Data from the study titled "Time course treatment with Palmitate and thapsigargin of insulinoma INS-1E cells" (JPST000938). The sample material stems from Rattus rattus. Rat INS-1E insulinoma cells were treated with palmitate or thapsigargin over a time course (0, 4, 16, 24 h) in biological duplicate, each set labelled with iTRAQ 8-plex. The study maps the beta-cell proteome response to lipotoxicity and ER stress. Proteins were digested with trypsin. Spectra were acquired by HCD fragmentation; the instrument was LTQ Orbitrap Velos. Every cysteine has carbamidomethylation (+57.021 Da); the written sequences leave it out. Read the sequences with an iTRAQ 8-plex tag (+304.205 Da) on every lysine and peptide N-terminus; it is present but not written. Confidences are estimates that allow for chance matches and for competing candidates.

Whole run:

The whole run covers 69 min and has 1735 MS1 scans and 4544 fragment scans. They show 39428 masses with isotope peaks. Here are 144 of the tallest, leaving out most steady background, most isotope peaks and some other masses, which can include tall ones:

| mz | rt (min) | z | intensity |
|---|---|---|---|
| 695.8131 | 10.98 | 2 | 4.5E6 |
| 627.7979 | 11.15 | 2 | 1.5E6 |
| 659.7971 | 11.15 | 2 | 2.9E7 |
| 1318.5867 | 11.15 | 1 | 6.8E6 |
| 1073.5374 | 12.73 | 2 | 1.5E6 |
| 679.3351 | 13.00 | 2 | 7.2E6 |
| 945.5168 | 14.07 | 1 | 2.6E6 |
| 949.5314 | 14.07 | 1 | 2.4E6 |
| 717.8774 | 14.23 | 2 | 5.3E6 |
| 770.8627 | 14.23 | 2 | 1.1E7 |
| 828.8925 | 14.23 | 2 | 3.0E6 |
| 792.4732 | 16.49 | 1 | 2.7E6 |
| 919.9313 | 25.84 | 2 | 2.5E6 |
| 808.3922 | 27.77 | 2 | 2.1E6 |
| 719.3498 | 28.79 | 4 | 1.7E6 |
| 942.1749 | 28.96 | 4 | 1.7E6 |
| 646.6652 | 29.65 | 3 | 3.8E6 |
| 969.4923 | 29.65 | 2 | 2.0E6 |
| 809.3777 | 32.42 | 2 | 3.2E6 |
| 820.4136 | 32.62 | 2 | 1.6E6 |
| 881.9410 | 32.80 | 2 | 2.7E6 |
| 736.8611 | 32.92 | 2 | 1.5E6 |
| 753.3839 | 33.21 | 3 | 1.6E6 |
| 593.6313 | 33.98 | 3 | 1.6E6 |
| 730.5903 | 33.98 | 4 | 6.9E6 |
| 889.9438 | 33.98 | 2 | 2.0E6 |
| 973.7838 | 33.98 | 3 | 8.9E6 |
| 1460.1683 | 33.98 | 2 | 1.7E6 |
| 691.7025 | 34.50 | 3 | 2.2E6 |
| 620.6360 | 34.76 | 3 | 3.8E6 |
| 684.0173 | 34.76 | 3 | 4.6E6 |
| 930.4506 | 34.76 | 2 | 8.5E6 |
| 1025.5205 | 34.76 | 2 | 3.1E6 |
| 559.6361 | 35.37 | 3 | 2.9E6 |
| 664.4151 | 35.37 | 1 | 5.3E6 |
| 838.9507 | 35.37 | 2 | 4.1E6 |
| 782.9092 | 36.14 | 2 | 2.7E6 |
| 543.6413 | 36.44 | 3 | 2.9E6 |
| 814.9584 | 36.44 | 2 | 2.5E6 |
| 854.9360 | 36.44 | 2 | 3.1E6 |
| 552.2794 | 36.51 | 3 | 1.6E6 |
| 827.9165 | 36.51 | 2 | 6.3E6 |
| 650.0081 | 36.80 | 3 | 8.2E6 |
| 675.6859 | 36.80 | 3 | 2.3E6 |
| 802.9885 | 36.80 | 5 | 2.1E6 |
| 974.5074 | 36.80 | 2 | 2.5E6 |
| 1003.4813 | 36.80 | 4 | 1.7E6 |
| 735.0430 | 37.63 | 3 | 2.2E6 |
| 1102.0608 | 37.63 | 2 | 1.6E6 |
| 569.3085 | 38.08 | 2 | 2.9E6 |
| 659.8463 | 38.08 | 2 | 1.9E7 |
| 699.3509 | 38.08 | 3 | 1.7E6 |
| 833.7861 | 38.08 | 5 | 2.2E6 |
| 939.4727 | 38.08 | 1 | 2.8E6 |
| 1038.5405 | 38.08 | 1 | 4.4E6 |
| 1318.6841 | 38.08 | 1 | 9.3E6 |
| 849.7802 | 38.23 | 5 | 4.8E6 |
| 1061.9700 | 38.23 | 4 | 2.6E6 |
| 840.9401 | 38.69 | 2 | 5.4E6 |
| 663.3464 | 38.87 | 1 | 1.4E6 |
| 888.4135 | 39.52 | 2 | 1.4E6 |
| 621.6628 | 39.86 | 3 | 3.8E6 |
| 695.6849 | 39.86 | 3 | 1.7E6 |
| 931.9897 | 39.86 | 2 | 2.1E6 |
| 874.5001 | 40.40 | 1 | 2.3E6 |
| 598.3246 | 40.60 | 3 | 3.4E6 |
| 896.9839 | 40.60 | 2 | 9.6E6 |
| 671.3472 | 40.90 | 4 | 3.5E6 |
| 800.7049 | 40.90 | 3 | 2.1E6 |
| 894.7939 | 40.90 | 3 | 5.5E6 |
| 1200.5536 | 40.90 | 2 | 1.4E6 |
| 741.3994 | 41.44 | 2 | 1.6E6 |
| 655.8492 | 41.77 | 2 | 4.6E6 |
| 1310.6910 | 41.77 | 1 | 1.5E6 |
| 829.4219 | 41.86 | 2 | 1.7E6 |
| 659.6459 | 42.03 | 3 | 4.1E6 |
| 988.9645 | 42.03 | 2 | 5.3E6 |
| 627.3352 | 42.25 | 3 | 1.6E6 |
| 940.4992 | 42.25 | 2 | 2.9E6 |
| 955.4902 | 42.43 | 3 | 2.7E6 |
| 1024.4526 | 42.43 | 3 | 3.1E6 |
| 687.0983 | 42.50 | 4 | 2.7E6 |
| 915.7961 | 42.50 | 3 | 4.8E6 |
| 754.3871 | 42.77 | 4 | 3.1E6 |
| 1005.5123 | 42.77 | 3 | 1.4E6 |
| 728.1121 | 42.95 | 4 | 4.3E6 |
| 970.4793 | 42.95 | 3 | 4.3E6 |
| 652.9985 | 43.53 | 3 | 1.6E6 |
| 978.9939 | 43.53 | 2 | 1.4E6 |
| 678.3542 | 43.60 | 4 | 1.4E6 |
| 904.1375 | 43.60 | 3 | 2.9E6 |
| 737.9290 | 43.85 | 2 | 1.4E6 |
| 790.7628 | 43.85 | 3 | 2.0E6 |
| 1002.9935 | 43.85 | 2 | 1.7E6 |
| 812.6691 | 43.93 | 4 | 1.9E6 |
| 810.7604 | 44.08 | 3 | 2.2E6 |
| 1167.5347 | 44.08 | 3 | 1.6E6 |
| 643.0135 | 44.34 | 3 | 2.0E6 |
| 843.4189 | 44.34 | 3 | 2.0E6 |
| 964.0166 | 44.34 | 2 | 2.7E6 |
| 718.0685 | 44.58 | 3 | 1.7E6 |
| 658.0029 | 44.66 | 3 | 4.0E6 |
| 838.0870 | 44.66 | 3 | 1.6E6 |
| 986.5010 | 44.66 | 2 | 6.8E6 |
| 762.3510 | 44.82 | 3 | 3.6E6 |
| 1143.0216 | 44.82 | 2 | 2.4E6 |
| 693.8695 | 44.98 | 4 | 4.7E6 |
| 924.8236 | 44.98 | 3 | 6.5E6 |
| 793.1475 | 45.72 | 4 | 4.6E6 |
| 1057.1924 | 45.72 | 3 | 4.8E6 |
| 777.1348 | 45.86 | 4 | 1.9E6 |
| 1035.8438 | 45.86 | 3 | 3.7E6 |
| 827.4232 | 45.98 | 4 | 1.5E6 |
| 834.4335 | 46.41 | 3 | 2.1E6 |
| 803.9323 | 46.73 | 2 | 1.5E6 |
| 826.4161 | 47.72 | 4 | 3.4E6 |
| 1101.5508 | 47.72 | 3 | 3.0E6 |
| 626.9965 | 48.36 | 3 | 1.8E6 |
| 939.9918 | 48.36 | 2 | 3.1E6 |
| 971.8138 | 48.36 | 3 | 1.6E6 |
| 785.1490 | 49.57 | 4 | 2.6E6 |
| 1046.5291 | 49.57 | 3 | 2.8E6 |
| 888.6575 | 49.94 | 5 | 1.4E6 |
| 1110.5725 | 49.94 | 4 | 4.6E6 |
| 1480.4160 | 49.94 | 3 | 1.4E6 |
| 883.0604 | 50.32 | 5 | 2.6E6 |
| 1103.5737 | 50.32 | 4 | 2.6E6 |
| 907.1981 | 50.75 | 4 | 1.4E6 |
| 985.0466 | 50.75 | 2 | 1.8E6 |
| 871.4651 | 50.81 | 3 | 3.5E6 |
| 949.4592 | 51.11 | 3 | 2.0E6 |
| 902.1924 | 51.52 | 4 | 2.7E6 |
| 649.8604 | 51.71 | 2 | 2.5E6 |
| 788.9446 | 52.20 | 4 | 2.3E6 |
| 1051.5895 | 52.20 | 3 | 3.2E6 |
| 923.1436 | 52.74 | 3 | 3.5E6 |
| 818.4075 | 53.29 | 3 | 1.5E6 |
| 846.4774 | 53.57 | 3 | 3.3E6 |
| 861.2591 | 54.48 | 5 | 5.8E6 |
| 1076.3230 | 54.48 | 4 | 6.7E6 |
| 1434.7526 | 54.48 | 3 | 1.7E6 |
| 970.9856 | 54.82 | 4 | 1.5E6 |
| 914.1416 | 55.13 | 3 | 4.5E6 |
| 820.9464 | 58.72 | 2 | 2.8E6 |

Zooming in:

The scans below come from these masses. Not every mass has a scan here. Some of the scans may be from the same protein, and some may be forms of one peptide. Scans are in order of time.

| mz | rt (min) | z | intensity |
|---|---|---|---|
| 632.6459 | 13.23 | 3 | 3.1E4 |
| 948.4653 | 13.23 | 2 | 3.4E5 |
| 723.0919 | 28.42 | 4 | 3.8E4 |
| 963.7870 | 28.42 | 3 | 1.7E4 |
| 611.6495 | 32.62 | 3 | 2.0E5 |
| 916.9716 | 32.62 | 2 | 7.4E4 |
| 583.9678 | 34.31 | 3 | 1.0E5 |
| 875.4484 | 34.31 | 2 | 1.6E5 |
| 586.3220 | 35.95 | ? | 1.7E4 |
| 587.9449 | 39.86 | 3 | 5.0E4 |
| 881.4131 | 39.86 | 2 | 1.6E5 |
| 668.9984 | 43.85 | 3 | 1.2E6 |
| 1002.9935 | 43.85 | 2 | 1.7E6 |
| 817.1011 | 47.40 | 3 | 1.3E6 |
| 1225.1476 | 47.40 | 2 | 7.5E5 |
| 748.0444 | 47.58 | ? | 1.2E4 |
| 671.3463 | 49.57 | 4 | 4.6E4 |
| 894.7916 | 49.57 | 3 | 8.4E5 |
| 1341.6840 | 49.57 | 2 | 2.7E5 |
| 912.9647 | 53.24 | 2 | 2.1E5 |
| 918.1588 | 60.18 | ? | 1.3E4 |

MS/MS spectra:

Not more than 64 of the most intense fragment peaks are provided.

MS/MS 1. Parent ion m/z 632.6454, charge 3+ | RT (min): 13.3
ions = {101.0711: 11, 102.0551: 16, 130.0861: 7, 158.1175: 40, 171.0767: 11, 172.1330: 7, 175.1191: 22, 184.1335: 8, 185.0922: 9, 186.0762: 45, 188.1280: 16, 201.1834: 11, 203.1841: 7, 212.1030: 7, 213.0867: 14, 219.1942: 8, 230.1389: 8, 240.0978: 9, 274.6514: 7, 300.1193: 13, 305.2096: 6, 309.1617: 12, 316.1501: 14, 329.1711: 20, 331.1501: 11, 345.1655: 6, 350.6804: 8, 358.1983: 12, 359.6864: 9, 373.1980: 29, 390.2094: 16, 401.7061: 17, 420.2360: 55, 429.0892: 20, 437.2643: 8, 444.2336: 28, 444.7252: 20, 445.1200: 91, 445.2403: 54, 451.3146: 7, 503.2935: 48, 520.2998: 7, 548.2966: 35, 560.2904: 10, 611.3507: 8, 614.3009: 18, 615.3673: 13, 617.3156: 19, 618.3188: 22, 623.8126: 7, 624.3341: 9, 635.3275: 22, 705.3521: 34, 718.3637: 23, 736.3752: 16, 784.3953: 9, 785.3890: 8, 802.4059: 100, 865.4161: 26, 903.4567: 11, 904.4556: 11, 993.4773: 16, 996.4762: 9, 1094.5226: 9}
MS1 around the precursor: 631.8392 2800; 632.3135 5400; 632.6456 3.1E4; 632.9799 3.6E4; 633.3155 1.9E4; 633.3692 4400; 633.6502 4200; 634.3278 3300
Likeliest peptide: DQSTEQTPSDLSQR
Confidence: 99%
Fragment assignments:
mz,ion
802.4059,y7
420.2360,b1
503.2935,y4
548.2966,b2
705.3521,y6
865.4161,b5
718.3637,b4-H2O
618.3188,y5
635.3275,b3
175.1191,y1
617.3156,b3-H2O
401.7061,y7^2
736.3752,b4
993.4773,b6
390.2094,y3
102.0551,imm(E)
316.1501,internal-SDL
300.1193,internal-PSD
904.4556,y8 isotope
101.0711,imm(Q)
903.4567,y8
784.3953,y7-H2O
1094.5226,b7
185.0922,internal-PS
785.3890,y7-H2O isotope
520.2998,a2
305.2096,cleaved tag

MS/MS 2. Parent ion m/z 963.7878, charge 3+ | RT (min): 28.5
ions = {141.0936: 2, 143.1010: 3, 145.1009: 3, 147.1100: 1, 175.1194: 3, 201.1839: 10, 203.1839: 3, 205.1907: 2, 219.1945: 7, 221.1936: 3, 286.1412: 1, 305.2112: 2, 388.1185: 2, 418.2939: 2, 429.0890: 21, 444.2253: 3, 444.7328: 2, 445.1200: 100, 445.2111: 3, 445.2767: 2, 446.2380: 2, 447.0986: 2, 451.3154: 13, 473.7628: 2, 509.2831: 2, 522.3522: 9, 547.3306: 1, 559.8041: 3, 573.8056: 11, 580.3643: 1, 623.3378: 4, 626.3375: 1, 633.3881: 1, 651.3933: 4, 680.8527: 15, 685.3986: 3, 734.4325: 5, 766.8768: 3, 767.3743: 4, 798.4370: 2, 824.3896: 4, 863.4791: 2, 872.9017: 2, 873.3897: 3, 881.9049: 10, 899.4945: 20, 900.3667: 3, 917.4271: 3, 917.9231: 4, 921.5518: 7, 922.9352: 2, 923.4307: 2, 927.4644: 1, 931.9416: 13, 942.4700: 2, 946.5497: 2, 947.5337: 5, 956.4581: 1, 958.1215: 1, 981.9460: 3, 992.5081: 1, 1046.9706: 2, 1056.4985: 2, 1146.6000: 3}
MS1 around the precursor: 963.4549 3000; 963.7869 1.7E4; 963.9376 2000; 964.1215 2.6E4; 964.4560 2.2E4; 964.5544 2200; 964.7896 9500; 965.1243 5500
Likeliest peptide: LERENAEVDGDDDAEEM[+15.9949]EAK
Confidence: 99%
Fragment assignments:
mz,ion
680.8527,b9^2
451.3154,y1
573.8056,b7^2
881.9049,b13^2
522.3522,y2
734.4325,y4-CH4SO
824.3896,b12^2
651.3933,y3
917.9231,b14^2 isotope
767.3743,b11^2 isotope
623.3378,b8^2
766.8768,b11^2
981.9460,b15^2
917.4271,b14^2
873.3897,b13-NH3^2
1146.6000,b7
305.2112,cleaved tag
863.4791,y5-CH4SO
418.2939,b1
798.4370,y4
473.7628,b5^2
872.9017,b13-H2O^2
509.2831,b6^2
1056.4985,y6
547.3306,b2
992.5081,y6-CH4SO
927.4644,y5
958.1215,precursor-NH3^3
633.3881,y3-H2O

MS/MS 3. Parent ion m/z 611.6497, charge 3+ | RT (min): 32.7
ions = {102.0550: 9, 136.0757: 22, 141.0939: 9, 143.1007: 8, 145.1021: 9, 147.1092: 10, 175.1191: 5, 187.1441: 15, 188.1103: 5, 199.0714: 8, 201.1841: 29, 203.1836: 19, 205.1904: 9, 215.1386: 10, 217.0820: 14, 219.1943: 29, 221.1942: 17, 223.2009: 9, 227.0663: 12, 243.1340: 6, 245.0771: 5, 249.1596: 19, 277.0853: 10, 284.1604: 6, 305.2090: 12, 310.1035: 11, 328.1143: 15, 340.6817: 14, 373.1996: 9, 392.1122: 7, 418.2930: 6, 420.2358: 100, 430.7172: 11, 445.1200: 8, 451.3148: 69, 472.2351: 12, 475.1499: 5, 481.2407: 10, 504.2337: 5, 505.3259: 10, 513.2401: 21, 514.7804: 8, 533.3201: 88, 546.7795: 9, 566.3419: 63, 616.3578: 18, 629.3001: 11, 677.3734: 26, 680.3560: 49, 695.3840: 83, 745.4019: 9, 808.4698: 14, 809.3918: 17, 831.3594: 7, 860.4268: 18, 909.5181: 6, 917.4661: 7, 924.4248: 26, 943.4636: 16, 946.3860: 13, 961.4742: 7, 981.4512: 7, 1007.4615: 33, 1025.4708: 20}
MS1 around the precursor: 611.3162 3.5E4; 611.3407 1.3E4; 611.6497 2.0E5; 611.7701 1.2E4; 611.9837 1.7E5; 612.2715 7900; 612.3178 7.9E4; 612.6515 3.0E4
Likeliest peptide: DIM[+15.9949]EDTIEDK
Confidence: 99%
Fragment assignments:
mz,ion
420.2358,b1
533.3201,b2
695.3840,y3
451.3148,y1
566.3419,y2
680.3560,b3
1007.4615,b6-H2O
677.3734,y3-H2O
924.4248,b5
1025.4708,b6
860.4268,b5-CH4SO
616.3578,b3-CH4SO
809.3918,b4
187.1441,internal-TI-CO
217.0820,internal-DT
808.4698,y4
305.2090,cleaved tag
227.0663,internal-ED-H2O
277.0853,internal-M[+15.9949]E
505.3259,a2
215.1386,internal-TI
745.4019,b4-CH4SO
102.0550,imm(E)
199.0714,internal-DT-H2O
961.4742,b6-CH4SO
392.1122,internal-M[+15.9949]ED
243.1340,internal-IE
909.5181,y5
245.0771,internal-ED

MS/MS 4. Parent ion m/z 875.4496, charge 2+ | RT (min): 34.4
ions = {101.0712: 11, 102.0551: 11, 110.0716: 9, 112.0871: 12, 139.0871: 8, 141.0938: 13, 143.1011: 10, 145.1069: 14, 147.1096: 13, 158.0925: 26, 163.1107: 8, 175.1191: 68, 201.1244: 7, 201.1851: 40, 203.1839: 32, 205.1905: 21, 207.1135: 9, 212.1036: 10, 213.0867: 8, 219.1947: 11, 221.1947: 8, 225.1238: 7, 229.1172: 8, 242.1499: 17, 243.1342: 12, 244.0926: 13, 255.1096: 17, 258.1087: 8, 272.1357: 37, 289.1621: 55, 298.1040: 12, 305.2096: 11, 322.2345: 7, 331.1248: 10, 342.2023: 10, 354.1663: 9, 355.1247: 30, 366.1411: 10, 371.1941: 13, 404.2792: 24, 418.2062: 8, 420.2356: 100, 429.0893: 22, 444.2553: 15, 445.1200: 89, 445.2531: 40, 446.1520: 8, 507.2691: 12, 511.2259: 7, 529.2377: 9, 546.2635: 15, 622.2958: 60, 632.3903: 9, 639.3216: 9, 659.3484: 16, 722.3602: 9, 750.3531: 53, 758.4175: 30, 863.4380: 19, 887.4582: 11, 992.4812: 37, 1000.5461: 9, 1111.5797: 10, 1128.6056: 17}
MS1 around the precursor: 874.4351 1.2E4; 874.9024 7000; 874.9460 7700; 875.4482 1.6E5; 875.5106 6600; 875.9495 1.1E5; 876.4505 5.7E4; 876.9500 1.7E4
Likeliest peptide: DSDQLEVIQENR
Confidence: 99%
Fragment assignments:
mz,ion
420.2356,b1
175.1191,y1
622.2958,b3
289.1621,y2
750.3531,b4
992.4812,b6
272.1357,y2-NH3
758.4175,y6
158.0925,y1-NH3
863.4380,b5
242.1499,internal-QL
1128.6056,y9
659.3484,y5
546.2635,y4
244.0926,internal-DQ
371.1941,y6-NH3^2
507.2691,b2
243.1342,internal-LE
112.0871,imm(R-NH3)
887.4582,y7
101.0712,imm(Q)
102.0551,imm(E)
305.2096,cleaved tag
331.1248,internal-SDQ
342.2023,internal-LEV
1111.5797,y9-NH3
529.2377,y4-NH3
1000.5461,y8
722.3602,a4
418.2062,y3
258.1087,internal-QE
229.1172,internal-EV
201.1244,internal-EV-CO
225.1238,internal-LE-H2O

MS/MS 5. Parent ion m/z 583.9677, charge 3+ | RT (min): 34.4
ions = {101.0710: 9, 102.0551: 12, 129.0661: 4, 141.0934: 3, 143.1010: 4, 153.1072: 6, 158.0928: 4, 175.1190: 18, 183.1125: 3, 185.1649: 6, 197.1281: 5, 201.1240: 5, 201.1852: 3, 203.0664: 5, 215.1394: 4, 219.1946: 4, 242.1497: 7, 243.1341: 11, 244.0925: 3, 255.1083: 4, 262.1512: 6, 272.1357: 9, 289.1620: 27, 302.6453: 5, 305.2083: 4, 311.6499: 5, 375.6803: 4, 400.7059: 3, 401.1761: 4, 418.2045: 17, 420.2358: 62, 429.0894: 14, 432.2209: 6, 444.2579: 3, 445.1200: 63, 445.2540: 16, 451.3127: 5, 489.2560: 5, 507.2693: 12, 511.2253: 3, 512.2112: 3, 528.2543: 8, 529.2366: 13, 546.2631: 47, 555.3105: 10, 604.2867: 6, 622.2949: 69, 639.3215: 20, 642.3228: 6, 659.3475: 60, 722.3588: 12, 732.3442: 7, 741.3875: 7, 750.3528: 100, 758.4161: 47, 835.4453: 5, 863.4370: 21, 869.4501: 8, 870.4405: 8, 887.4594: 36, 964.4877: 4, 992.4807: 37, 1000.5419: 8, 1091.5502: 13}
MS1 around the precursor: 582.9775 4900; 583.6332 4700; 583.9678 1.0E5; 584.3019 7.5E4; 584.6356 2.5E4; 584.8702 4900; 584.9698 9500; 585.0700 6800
Same neutral mass as scan 4, in a different charge state and at about the same time. The peaks in common include that scan's y1, y2, y3, y4, y5, y6, y7 and y8.
Likeliest peptide: DSDQLEVIQENR
Confidence: 99%
Fragment assignments:
mz,ion
750.3528,b4
622.2949,b3
420.2358,b1
659.3475,y5
758.4161,y6
546.2631,y4
992.4807,b6
887.4594,y7
289.1620,y2
863.4370,b5
175.1190,y1
418.2045,y3
1091.5502,b7
529.2366,y4-NH3
507.2693,b2
722.3588,a4
102.0551,imm(E)
243.1341,internal-LE
272.1357,y2-NH3
101.0710,imm(Q)
869.4501,y7-H2O
1000.5419,y8
870.4405,y7-NH3
528.2543,y4-H2O
242.1497,internal-QL
732.3442,b4-H2O
741.3875,y6-NH3
604.2867,b3-H2O
642.3228,y5-NH3
835.4453,a5
489.2560,b2-H2O
203.0664,internal-SD
305.2083,cleaved tag
158.0928,y1-NH3
215.1394,internal-LE-CO
964.4877,a6
401.1761,y3-NH3
244.0925,internal-DQ

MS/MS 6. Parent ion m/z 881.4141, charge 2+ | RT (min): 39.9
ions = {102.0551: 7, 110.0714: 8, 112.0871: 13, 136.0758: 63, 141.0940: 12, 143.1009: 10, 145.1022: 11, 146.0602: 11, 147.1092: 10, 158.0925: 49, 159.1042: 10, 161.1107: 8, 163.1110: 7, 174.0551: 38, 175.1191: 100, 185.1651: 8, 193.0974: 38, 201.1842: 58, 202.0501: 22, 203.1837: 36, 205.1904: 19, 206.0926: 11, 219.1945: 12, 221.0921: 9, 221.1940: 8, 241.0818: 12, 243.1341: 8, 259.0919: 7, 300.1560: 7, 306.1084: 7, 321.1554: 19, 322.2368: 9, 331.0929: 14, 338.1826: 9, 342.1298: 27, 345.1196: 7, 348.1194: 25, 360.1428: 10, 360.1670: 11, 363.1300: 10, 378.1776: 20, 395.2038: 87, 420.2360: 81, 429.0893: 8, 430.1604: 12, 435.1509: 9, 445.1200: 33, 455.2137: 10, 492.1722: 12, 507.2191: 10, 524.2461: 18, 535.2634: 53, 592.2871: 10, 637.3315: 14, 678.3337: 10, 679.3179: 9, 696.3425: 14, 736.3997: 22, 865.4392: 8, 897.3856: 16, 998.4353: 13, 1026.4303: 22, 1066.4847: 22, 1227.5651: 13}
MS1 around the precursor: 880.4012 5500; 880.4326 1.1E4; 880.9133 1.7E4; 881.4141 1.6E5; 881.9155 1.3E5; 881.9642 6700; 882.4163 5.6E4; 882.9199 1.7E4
Likeliest peptide: DDGSW[+31.9898]EVIEGYR
Confidence: 90%
Fragment assignments:
mz,ion
175.1191,y1
395.2038,y3
420.2360,b1
136.0758,imm(Y)
535.2634,b2
158.0925,y1-NH3
193.0974,internal-GY-CO
348.1194,internal-W[+31.9898]E
1026.4303,b6
736.3997,y6
1066.4847,y8-NH3
378.1776,y3-NH3
321.1554,y2-NH3
524.2461,y4
897.3856,b5
637.3315,y5
112.0871,imm(R-NH3)
1227.5651,y10
998.4353,a6
492.1722,internal-GSW[+31.9898]E
507.2191,y4-NH3
363.1300,internal-GSW[+31.9898]
592.2871,b3
338.1826,y2
435.1509,internal-SW[+31.9898]E
221.0921,internal-GY
679.3179,b4
243.1341,internal-IE
865.4392,y7
345.1196,internal-GSW[+31.9898]-H2O
300.1560,internal-IEG
306.1084,internal-SW[+31.9898]
102.0551,imm(E)

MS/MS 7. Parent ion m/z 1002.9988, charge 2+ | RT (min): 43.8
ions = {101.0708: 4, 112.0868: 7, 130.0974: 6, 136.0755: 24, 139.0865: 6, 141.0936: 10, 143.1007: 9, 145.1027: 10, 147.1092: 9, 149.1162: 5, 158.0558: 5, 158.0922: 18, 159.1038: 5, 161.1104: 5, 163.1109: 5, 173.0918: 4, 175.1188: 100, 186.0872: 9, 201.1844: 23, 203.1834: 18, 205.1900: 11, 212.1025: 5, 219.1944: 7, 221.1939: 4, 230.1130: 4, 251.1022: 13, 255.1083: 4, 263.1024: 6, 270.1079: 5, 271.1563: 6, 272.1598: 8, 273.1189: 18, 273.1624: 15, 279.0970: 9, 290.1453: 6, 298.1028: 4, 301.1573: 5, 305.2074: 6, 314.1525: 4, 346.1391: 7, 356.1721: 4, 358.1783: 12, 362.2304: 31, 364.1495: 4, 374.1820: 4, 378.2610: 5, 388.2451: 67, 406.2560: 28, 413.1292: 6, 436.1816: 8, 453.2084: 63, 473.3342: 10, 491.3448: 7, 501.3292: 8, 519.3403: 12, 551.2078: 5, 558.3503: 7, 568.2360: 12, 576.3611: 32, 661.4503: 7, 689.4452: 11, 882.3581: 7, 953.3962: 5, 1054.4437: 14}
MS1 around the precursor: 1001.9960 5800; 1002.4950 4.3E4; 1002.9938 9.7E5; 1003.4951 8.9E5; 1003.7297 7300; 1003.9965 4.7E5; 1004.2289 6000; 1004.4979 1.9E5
Likeliest peptide: TLGLFDTAGQEDYDR
Confidence: 90%
Fragment assignments:
mz,ion
175.1188,y1
453.2084,y3
576.3611,b3
406.2560,b1
136.0755,imm(Y)
158.0922,y1-NH3
273.1189,y2-NH3
1054.4437,y9
251.1022,internal-DY-CO
568.2360,y4
519.3403,b2
689.4452,b4
186.0872,internal-GQ
279.0970,internal-DY
501.3292,b2-H2O
436.1816,y3-NH3
661.4503,a4
346.1391,internal-FDT-H2O
491.3448,a2
558.3503,b3-H2O
112.0868,imm(R-NH3)
882.3581,y7
290.1453,y2
263.1024,internal-FD
305.2074,cleaved tag
551.2078,y4-NH3
953.3962,y8
212.1025,internal-TAG-H2O
378.2610,a1
364.1495,internal-FDT
101.0708,imm(Q)
230.1130,internal-TAG
173.0918,internal-TA

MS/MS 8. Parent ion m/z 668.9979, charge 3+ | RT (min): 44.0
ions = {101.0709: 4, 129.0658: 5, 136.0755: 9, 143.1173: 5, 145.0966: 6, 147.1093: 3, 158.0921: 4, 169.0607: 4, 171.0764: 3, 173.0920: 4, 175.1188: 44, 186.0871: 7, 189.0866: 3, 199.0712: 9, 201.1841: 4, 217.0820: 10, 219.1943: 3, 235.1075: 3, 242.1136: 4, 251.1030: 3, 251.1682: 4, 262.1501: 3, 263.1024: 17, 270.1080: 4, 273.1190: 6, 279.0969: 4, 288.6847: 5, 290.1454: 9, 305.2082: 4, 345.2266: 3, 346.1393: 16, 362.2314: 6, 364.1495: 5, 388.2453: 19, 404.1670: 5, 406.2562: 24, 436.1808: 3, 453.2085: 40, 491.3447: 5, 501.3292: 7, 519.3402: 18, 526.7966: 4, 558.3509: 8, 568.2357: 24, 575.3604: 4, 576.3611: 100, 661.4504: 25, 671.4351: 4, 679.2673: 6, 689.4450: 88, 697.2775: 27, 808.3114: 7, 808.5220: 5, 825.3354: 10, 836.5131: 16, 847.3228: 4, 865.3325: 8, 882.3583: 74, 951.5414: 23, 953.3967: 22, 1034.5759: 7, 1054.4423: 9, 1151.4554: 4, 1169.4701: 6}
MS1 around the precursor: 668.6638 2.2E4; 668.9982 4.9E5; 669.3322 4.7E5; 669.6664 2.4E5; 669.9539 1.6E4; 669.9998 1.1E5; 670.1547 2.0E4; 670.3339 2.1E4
Same neutral mass as scan 7, at another charge and at about the same time. Recurring here: scan 7's b4, y1, y2, y3, y4, y7, y8 and y9.
Likeliest peptide: TLGLFDTAGQEDYDR
Confidence: 99%
Fragment assignments:
mz,ion
576.3611,b3
689.4450,b4
882.3583,y7
175.1188,y1
453.2085,y3
697.2775,y5
661.4504,a4
406.2562,b1
568.2357,y4
951.5414,b6
953.3967,y8
519.3402,b2
263.1024,internal-FD
836.5131,b5
346.1393,internal-FDT-H2O
825.3354,y6
217.0820,internal-DT
1054.4423,y9
136.0755,imm(Y)
199.0712,internal-DT-H2O
290.1454,y2
558.3509,b3-H2O
865.3325,y7-NH3
1034.5759,b7-H2O
501.3292,b2-H2O
186.0871,internal-GQ
808.3114,y6-NH3
273.1190,y2-NH3
145.0966,internal-TA-CO
1169.4701,y10
679.2673,y5-H2O
404.1670,y6-H2O^2
808.5220,a5
364.1495,internal-FDT
491.3447,a2
129.0658,internal-AG
101.0709,imm(Q)
305.2082,cleaved tag
158.0921,y1-NH3
671.4351,b4-H2O
173.0920,internal-TA
1151.4554,y10-H2O
279.0969,internal-DY
189.0866,internal-DT-CO
436.1808,y3-NH3
251.1030,internal-DY-CO
235.1075,internal-FD-CO

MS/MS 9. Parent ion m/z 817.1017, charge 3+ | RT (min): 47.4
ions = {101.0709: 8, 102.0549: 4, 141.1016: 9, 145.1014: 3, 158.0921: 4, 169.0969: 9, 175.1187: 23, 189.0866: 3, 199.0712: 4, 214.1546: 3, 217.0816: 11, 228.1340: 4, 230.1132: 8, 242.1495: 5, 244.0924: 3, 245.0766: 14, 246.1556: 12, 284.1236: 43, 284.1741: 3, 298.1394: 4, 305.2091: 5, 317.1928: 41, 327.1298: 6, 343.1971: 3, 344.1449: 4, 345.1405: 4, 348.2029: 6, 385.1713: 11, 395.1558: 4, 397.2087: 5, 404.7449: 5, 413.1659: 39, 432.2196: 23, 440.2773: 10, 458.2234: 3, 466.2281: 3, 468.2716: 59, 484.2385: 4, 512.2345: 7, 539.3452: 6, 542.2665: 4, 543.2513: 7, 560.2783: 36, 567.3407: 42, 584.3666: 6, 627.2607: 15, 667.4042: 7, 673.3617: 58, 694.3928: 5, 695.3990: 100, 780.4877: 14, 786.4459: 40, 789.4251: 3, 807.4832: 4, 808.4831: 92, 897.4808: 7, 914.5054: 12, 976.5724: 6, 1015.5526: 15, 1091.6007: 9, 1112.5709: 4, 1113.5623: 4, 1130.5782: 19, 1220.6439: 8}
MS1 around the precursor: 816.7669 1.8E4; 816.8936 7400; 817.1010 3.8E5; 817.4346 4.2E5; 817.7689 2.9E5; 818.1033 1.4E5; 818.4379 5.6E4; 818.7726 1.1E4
Likeliest peptide: YVQLPADEVDTQLLQDAAR
Confidence: 99%
Fragment assignments:
mz,ion
695.3990,b3
808.4831,b4
468.2716,b1
673.3617,y6
284.1236,internal-PAD
567.3407,b2
317.1928,y3
786.4459,y7
413.1659,internal-PADE
560.2783,y5
175.1187,y1
432.2196,y4
1130.5782,y10
1015.5526,y9
627.2607,internal-PADEVD
780.4877,a4
245.0766,internal-DE
914.5054,y8
246.1556,y2
217.0816,internal-DT
440.2773,a1
169.0969,internal-PA
141.1016,internal-PA-CO
1091.6007,b7
230.1132,internal-TQ
1220.6439,b8
101.0709,imm(Q)
512.2345,internal-PADEV
543.2513,y5-NH3
667.4042,a3
897.4808,y8-NH3
976.5724,b6
327.1298,internal-DTQ-H2O
539.3452,a2
242.1495,internal-QL
305.2091,cleaved tag
397.2087,internal-LPAD
345.1405,internal-DTQ
158.0921,y1-NH3
199.0712,internal-DT-H2O
1113.5623,y10-H2O isotope
1112.5709,y10-H2O
344.1449,internal-DEV
542.2665,y5-H2O
102.0549,imm(E)
228.1340,internal-VQ
458.2234,internal-DTQL
214.1546,internal-QL-CO
244.0924,internal-QD
189.0866,internal-DT-CO
343.1971,internal-TQL

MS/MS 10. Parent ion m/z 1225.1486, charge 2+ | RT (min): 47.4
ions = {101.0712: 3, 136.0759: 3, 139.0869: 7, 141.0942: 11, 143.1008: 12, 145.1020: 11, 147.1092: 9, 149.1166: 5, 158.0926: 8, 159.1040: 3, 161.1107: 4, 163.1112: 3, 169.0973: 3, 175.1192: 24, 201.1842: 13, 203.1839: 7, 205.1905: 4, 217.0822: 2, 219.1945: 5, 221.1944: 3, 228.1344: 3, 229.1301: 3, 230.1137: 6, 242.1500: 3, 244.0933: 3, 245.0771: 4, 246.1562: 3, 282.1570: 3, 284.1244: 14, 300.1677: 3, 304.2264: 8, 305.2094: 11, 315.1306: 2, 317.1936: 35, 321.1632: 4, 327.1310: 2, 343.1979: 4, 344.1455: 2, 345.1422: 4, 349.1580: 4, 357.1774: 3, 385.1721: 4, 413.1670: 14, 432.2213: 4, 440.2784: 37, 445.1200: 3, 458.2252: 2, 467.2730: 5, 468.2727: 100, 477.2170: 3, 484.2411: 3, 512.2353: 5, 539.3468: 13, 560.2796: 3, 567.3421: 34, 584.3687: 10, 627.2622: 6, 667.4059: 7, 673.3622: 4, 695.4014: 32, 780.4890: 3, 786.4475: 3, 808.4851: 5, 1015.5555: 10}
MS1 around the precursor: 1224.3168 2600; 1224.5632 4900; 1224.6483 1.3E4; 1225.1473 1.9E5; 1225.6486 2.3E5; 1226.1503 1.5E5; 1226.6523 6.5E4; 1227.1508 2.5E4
The same neutral mass as scan 9, in a different charge state and at about the same time. The peaks in common include that scan's y1, y2, y3, y4, y5, y6, y7 and y9.
Likeliest peptide: YVQLPADEVDTQLLQDAAR
Confidence: 99%
Fragment assignments:
mz,ion
468.2727,b1
440.2784,a1
317.1936,y3
567.3421,b2
695.4014,b3
175.1192,y1
284.1244,internal-PAD
413.1670,internal-PADE
539.3468,a2
305.2094,cleaved tag
1015.5555,y9
158.0926,y1-NH3
667.4059,a3
230.1137,internal-TQ
627.2622,internal-PADEVD
808.4851,b4
512.2353,internal-PADEV
432.2213,y4
245.0771,internal-DE
343.1979,internal-TQL
345.1422,internal-DTQ
673.3622,y6
229.1301,y2-NH3
560.2796,y5
101.0712,imm(Q)
246.1562,y2
169.0973,internal-PA
357.1774,internal-LQD
228.1344,internal-VQ
786.4475,y7
136.0759,imm(Y)
244.0933,internal-QD
242.1500,internal-QL
300.1677,y3-NH3
780.4890,a4
217.0822,internal-DT
344.1455,internal-DEV
315.1306,internal-QDA
458.2252,internal-DTQL
327.1310,internal-DTQ-H2O

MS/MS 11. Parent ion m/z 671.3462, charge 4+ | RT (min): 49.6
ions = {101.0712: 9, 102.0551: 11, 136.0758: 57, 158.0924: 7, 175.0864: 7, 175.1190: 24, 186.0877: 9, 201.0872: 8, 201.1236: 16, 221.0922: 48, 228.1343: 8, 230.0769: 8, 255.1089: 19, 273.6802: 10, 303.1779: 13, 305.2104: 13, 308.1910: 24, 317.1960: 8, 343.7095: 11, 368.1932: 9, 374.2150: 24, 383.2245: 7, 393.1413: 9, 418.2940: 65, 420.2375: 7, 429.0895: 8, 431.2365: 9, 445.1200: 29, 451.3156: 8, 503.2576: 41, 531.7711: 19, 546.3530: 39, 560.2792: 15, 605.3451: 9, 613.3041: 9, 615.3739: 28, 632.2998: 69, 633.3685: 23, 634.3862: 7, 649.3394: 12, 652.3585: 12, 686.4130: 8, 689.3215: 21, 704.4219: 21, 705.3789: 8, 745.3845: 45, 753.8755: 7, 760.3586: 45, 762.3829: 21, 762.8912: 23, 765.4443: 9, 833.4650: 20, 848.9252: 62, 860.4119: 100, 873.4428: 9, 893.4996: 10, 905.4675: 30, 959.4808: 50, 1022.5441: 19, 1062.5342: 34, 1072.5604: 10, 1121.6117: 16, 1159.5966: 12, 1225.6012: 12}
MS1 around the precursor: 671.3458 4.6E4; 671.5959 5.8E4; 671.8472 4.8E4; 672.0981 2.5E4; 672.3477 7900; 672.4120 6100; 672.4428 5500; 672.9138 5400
Likeliest peptide: LQSAENDYINASLVDIEEAQR
Confidence: 99%
Fragment assignments:
mz,ion
860.4119,y7
632.2998,y5
418.2940,b1
136.0758,imm(Y)
959.4808,y8
745.3845,y6
503.2576,y4
546.3530,b2
1062.5342,b7
615.3739,b3-H2O
175.1190,y1
374.2150,y3
704.4219,b4
833.4650,b5
201.1236,internal-SL
305.2104,cleaved tag
303.1779,y2
1225.6012,b8
1159.5966,y10
102.0551,imm(E)
1072.5604,y9
393.1413,internal-NDY
186.0877,internal-NA
101.0712,imm(Q)
201.0872,internal-AE
686.4130,b4-H2O
230.0769,internal-ND
228.1343,internal-IN
158.0924,y1-NH3

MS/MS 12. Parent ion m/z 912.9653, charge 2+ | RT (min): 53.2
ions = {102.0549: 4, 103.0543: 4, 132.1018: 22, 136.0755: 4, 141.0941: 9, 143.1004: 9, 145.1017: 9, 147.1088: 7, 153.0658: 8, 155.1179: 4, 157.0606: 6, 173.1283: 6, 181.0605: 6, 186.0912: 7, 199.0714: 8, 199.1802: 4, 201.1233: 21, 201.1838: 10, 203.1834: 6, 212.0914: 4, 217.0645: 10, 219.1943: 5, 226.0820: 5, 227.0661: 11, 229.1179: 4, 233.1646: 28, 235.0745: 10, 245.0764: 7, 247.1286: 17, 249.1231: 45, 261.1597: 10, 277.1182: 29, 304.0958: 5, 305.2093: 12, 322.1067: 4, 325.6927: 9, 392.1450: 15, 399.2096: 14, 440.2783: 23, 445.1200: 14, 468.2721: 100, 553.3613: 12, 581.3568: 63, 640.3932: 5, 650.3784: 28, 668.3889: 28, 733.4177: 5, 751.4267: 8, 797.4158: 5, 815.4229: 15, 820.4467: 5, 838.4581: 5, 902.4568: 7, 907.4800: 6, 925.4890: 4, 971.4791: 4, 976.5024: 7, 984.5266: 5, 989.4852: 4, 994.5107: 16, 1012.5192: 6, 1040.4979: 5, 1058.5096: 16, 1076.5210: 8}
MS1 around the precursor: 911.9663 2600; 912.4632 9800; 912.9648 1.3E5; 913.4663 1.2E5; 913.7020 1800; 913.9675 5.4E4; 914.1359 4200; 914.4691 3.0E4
Likeliest peptide: YLSM[+15.9949]SSSIIFEDI
Confidence: 99%
Fragment assignments:
mz,ion
468.2721,b1
581.3568,b2
249.1231,internal-FE-CO
277.1182,internal-FE
650.3784,b3-H2O
668.3889,b3
233.1646,internal-IF-CO
440.2783,a1
132.1018,y1
201.1233,internal-LS
247.1286,y2
1058.5096,b7-H2O
392.1450,internal-FED
815.4229,b4
553.3613,a2
305.2093,cleaved tag
227.0661,internal-ED-H2O
235.0745,internal-SM[+15.9949]
261.1597,internal-IF
217.0645,internal-SM[+15.9949]-H2O
751.4267,b4-CH4SO
1076.5210,b7
245.0764,internal-ED
902.4568,b5
173.1283,internal-LS-CO
1012.5192,b7-CH4SO
838.4581,b5-CH4SO
304.0958,internal-SM[+15.9949]S-H2O
640.3932,a3
797.4158,b4-H2O
322.1067,internal-SM[+15.9949]S
971.4791,b6-H2O
102.0549,imm(E)
925.4890,b6-CH4SO
989.4852,b6
229.1179,y2-H2O
136.0755,imm(Y)

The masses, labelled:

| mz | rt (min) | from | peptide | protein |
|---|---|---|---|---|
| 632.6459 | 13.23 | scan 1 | DQSTEQTPSDLSQR | Vcpip1 |
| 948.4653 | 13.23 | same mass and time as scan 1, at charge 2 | DQSTEQTPSDLSQR | Vcpip1 |
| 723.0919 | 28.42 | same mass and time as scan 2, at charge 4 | LERENAEVDGDDDAEEM[+15.9949]EAK | Eif2s1 |
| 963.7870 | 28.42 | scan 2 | LERENAEVDGDDDAEEM[+15.9949]EAK | Eif2s1 |
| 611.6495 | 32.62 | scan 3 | DIM[+15.9949]EDTIEDK | Stxbp1 |
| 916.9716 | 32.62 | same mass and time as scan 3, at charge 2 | DIM[+15.9949]EDTIEDK | Stxbp1 |
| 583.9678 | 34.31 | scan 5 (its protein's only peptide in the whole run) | DSDQLEVIQENR | Ubr4 (rests on one peptide) |
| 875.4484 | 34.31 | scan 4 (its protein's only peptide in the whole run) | DSDQLEVIQENR | Ubr4 (rests on one peptide) |
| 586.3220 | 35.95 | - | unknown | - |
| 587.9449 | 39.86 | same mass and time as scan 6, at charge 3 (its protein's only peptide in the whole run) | DDGSW[+31.9898]EVIEGYR | Glud1 (rests on one peptide) |
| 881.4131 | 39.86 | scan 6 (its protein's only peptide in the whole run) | DDGSW[+31.9898]EVIEGYR | Glud1 (rests on one peptide) |
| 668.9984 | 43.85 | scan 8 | TLGLFDTAGQEDYDR | Cdc42 |
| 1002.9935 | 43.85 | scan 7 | TLGLFDTAGQEDYDR | Cdc42 |
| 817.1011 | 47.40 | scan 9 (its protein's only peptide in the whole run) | YVQLPADEVDTQLLQDAAR | Lsm2 (rests on one peptide) |
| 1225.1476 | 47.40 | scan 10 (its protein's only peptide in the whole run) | YVQLPADEVDTQLLQDAAR | Lsm2 (rests on one peptide) |
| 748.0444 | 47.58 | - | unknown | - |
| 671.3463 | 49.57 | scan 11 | LQSAENDYINASLVDIEEAQR | Ptpn2 |
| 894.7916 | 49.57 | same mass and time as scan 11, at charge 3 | LQSAENDYINASLVDIEEAQR | Ptpn2 |
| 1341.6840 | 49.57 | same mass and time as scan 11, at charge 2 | LQSAENDYINASLVDIEEAQR | Ptpn2 |
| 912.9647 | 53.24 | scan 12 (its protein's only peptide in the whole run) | YLSM[+15.9949]SSSIIFEDI | Lmbrd2 (rests on one peptide) |
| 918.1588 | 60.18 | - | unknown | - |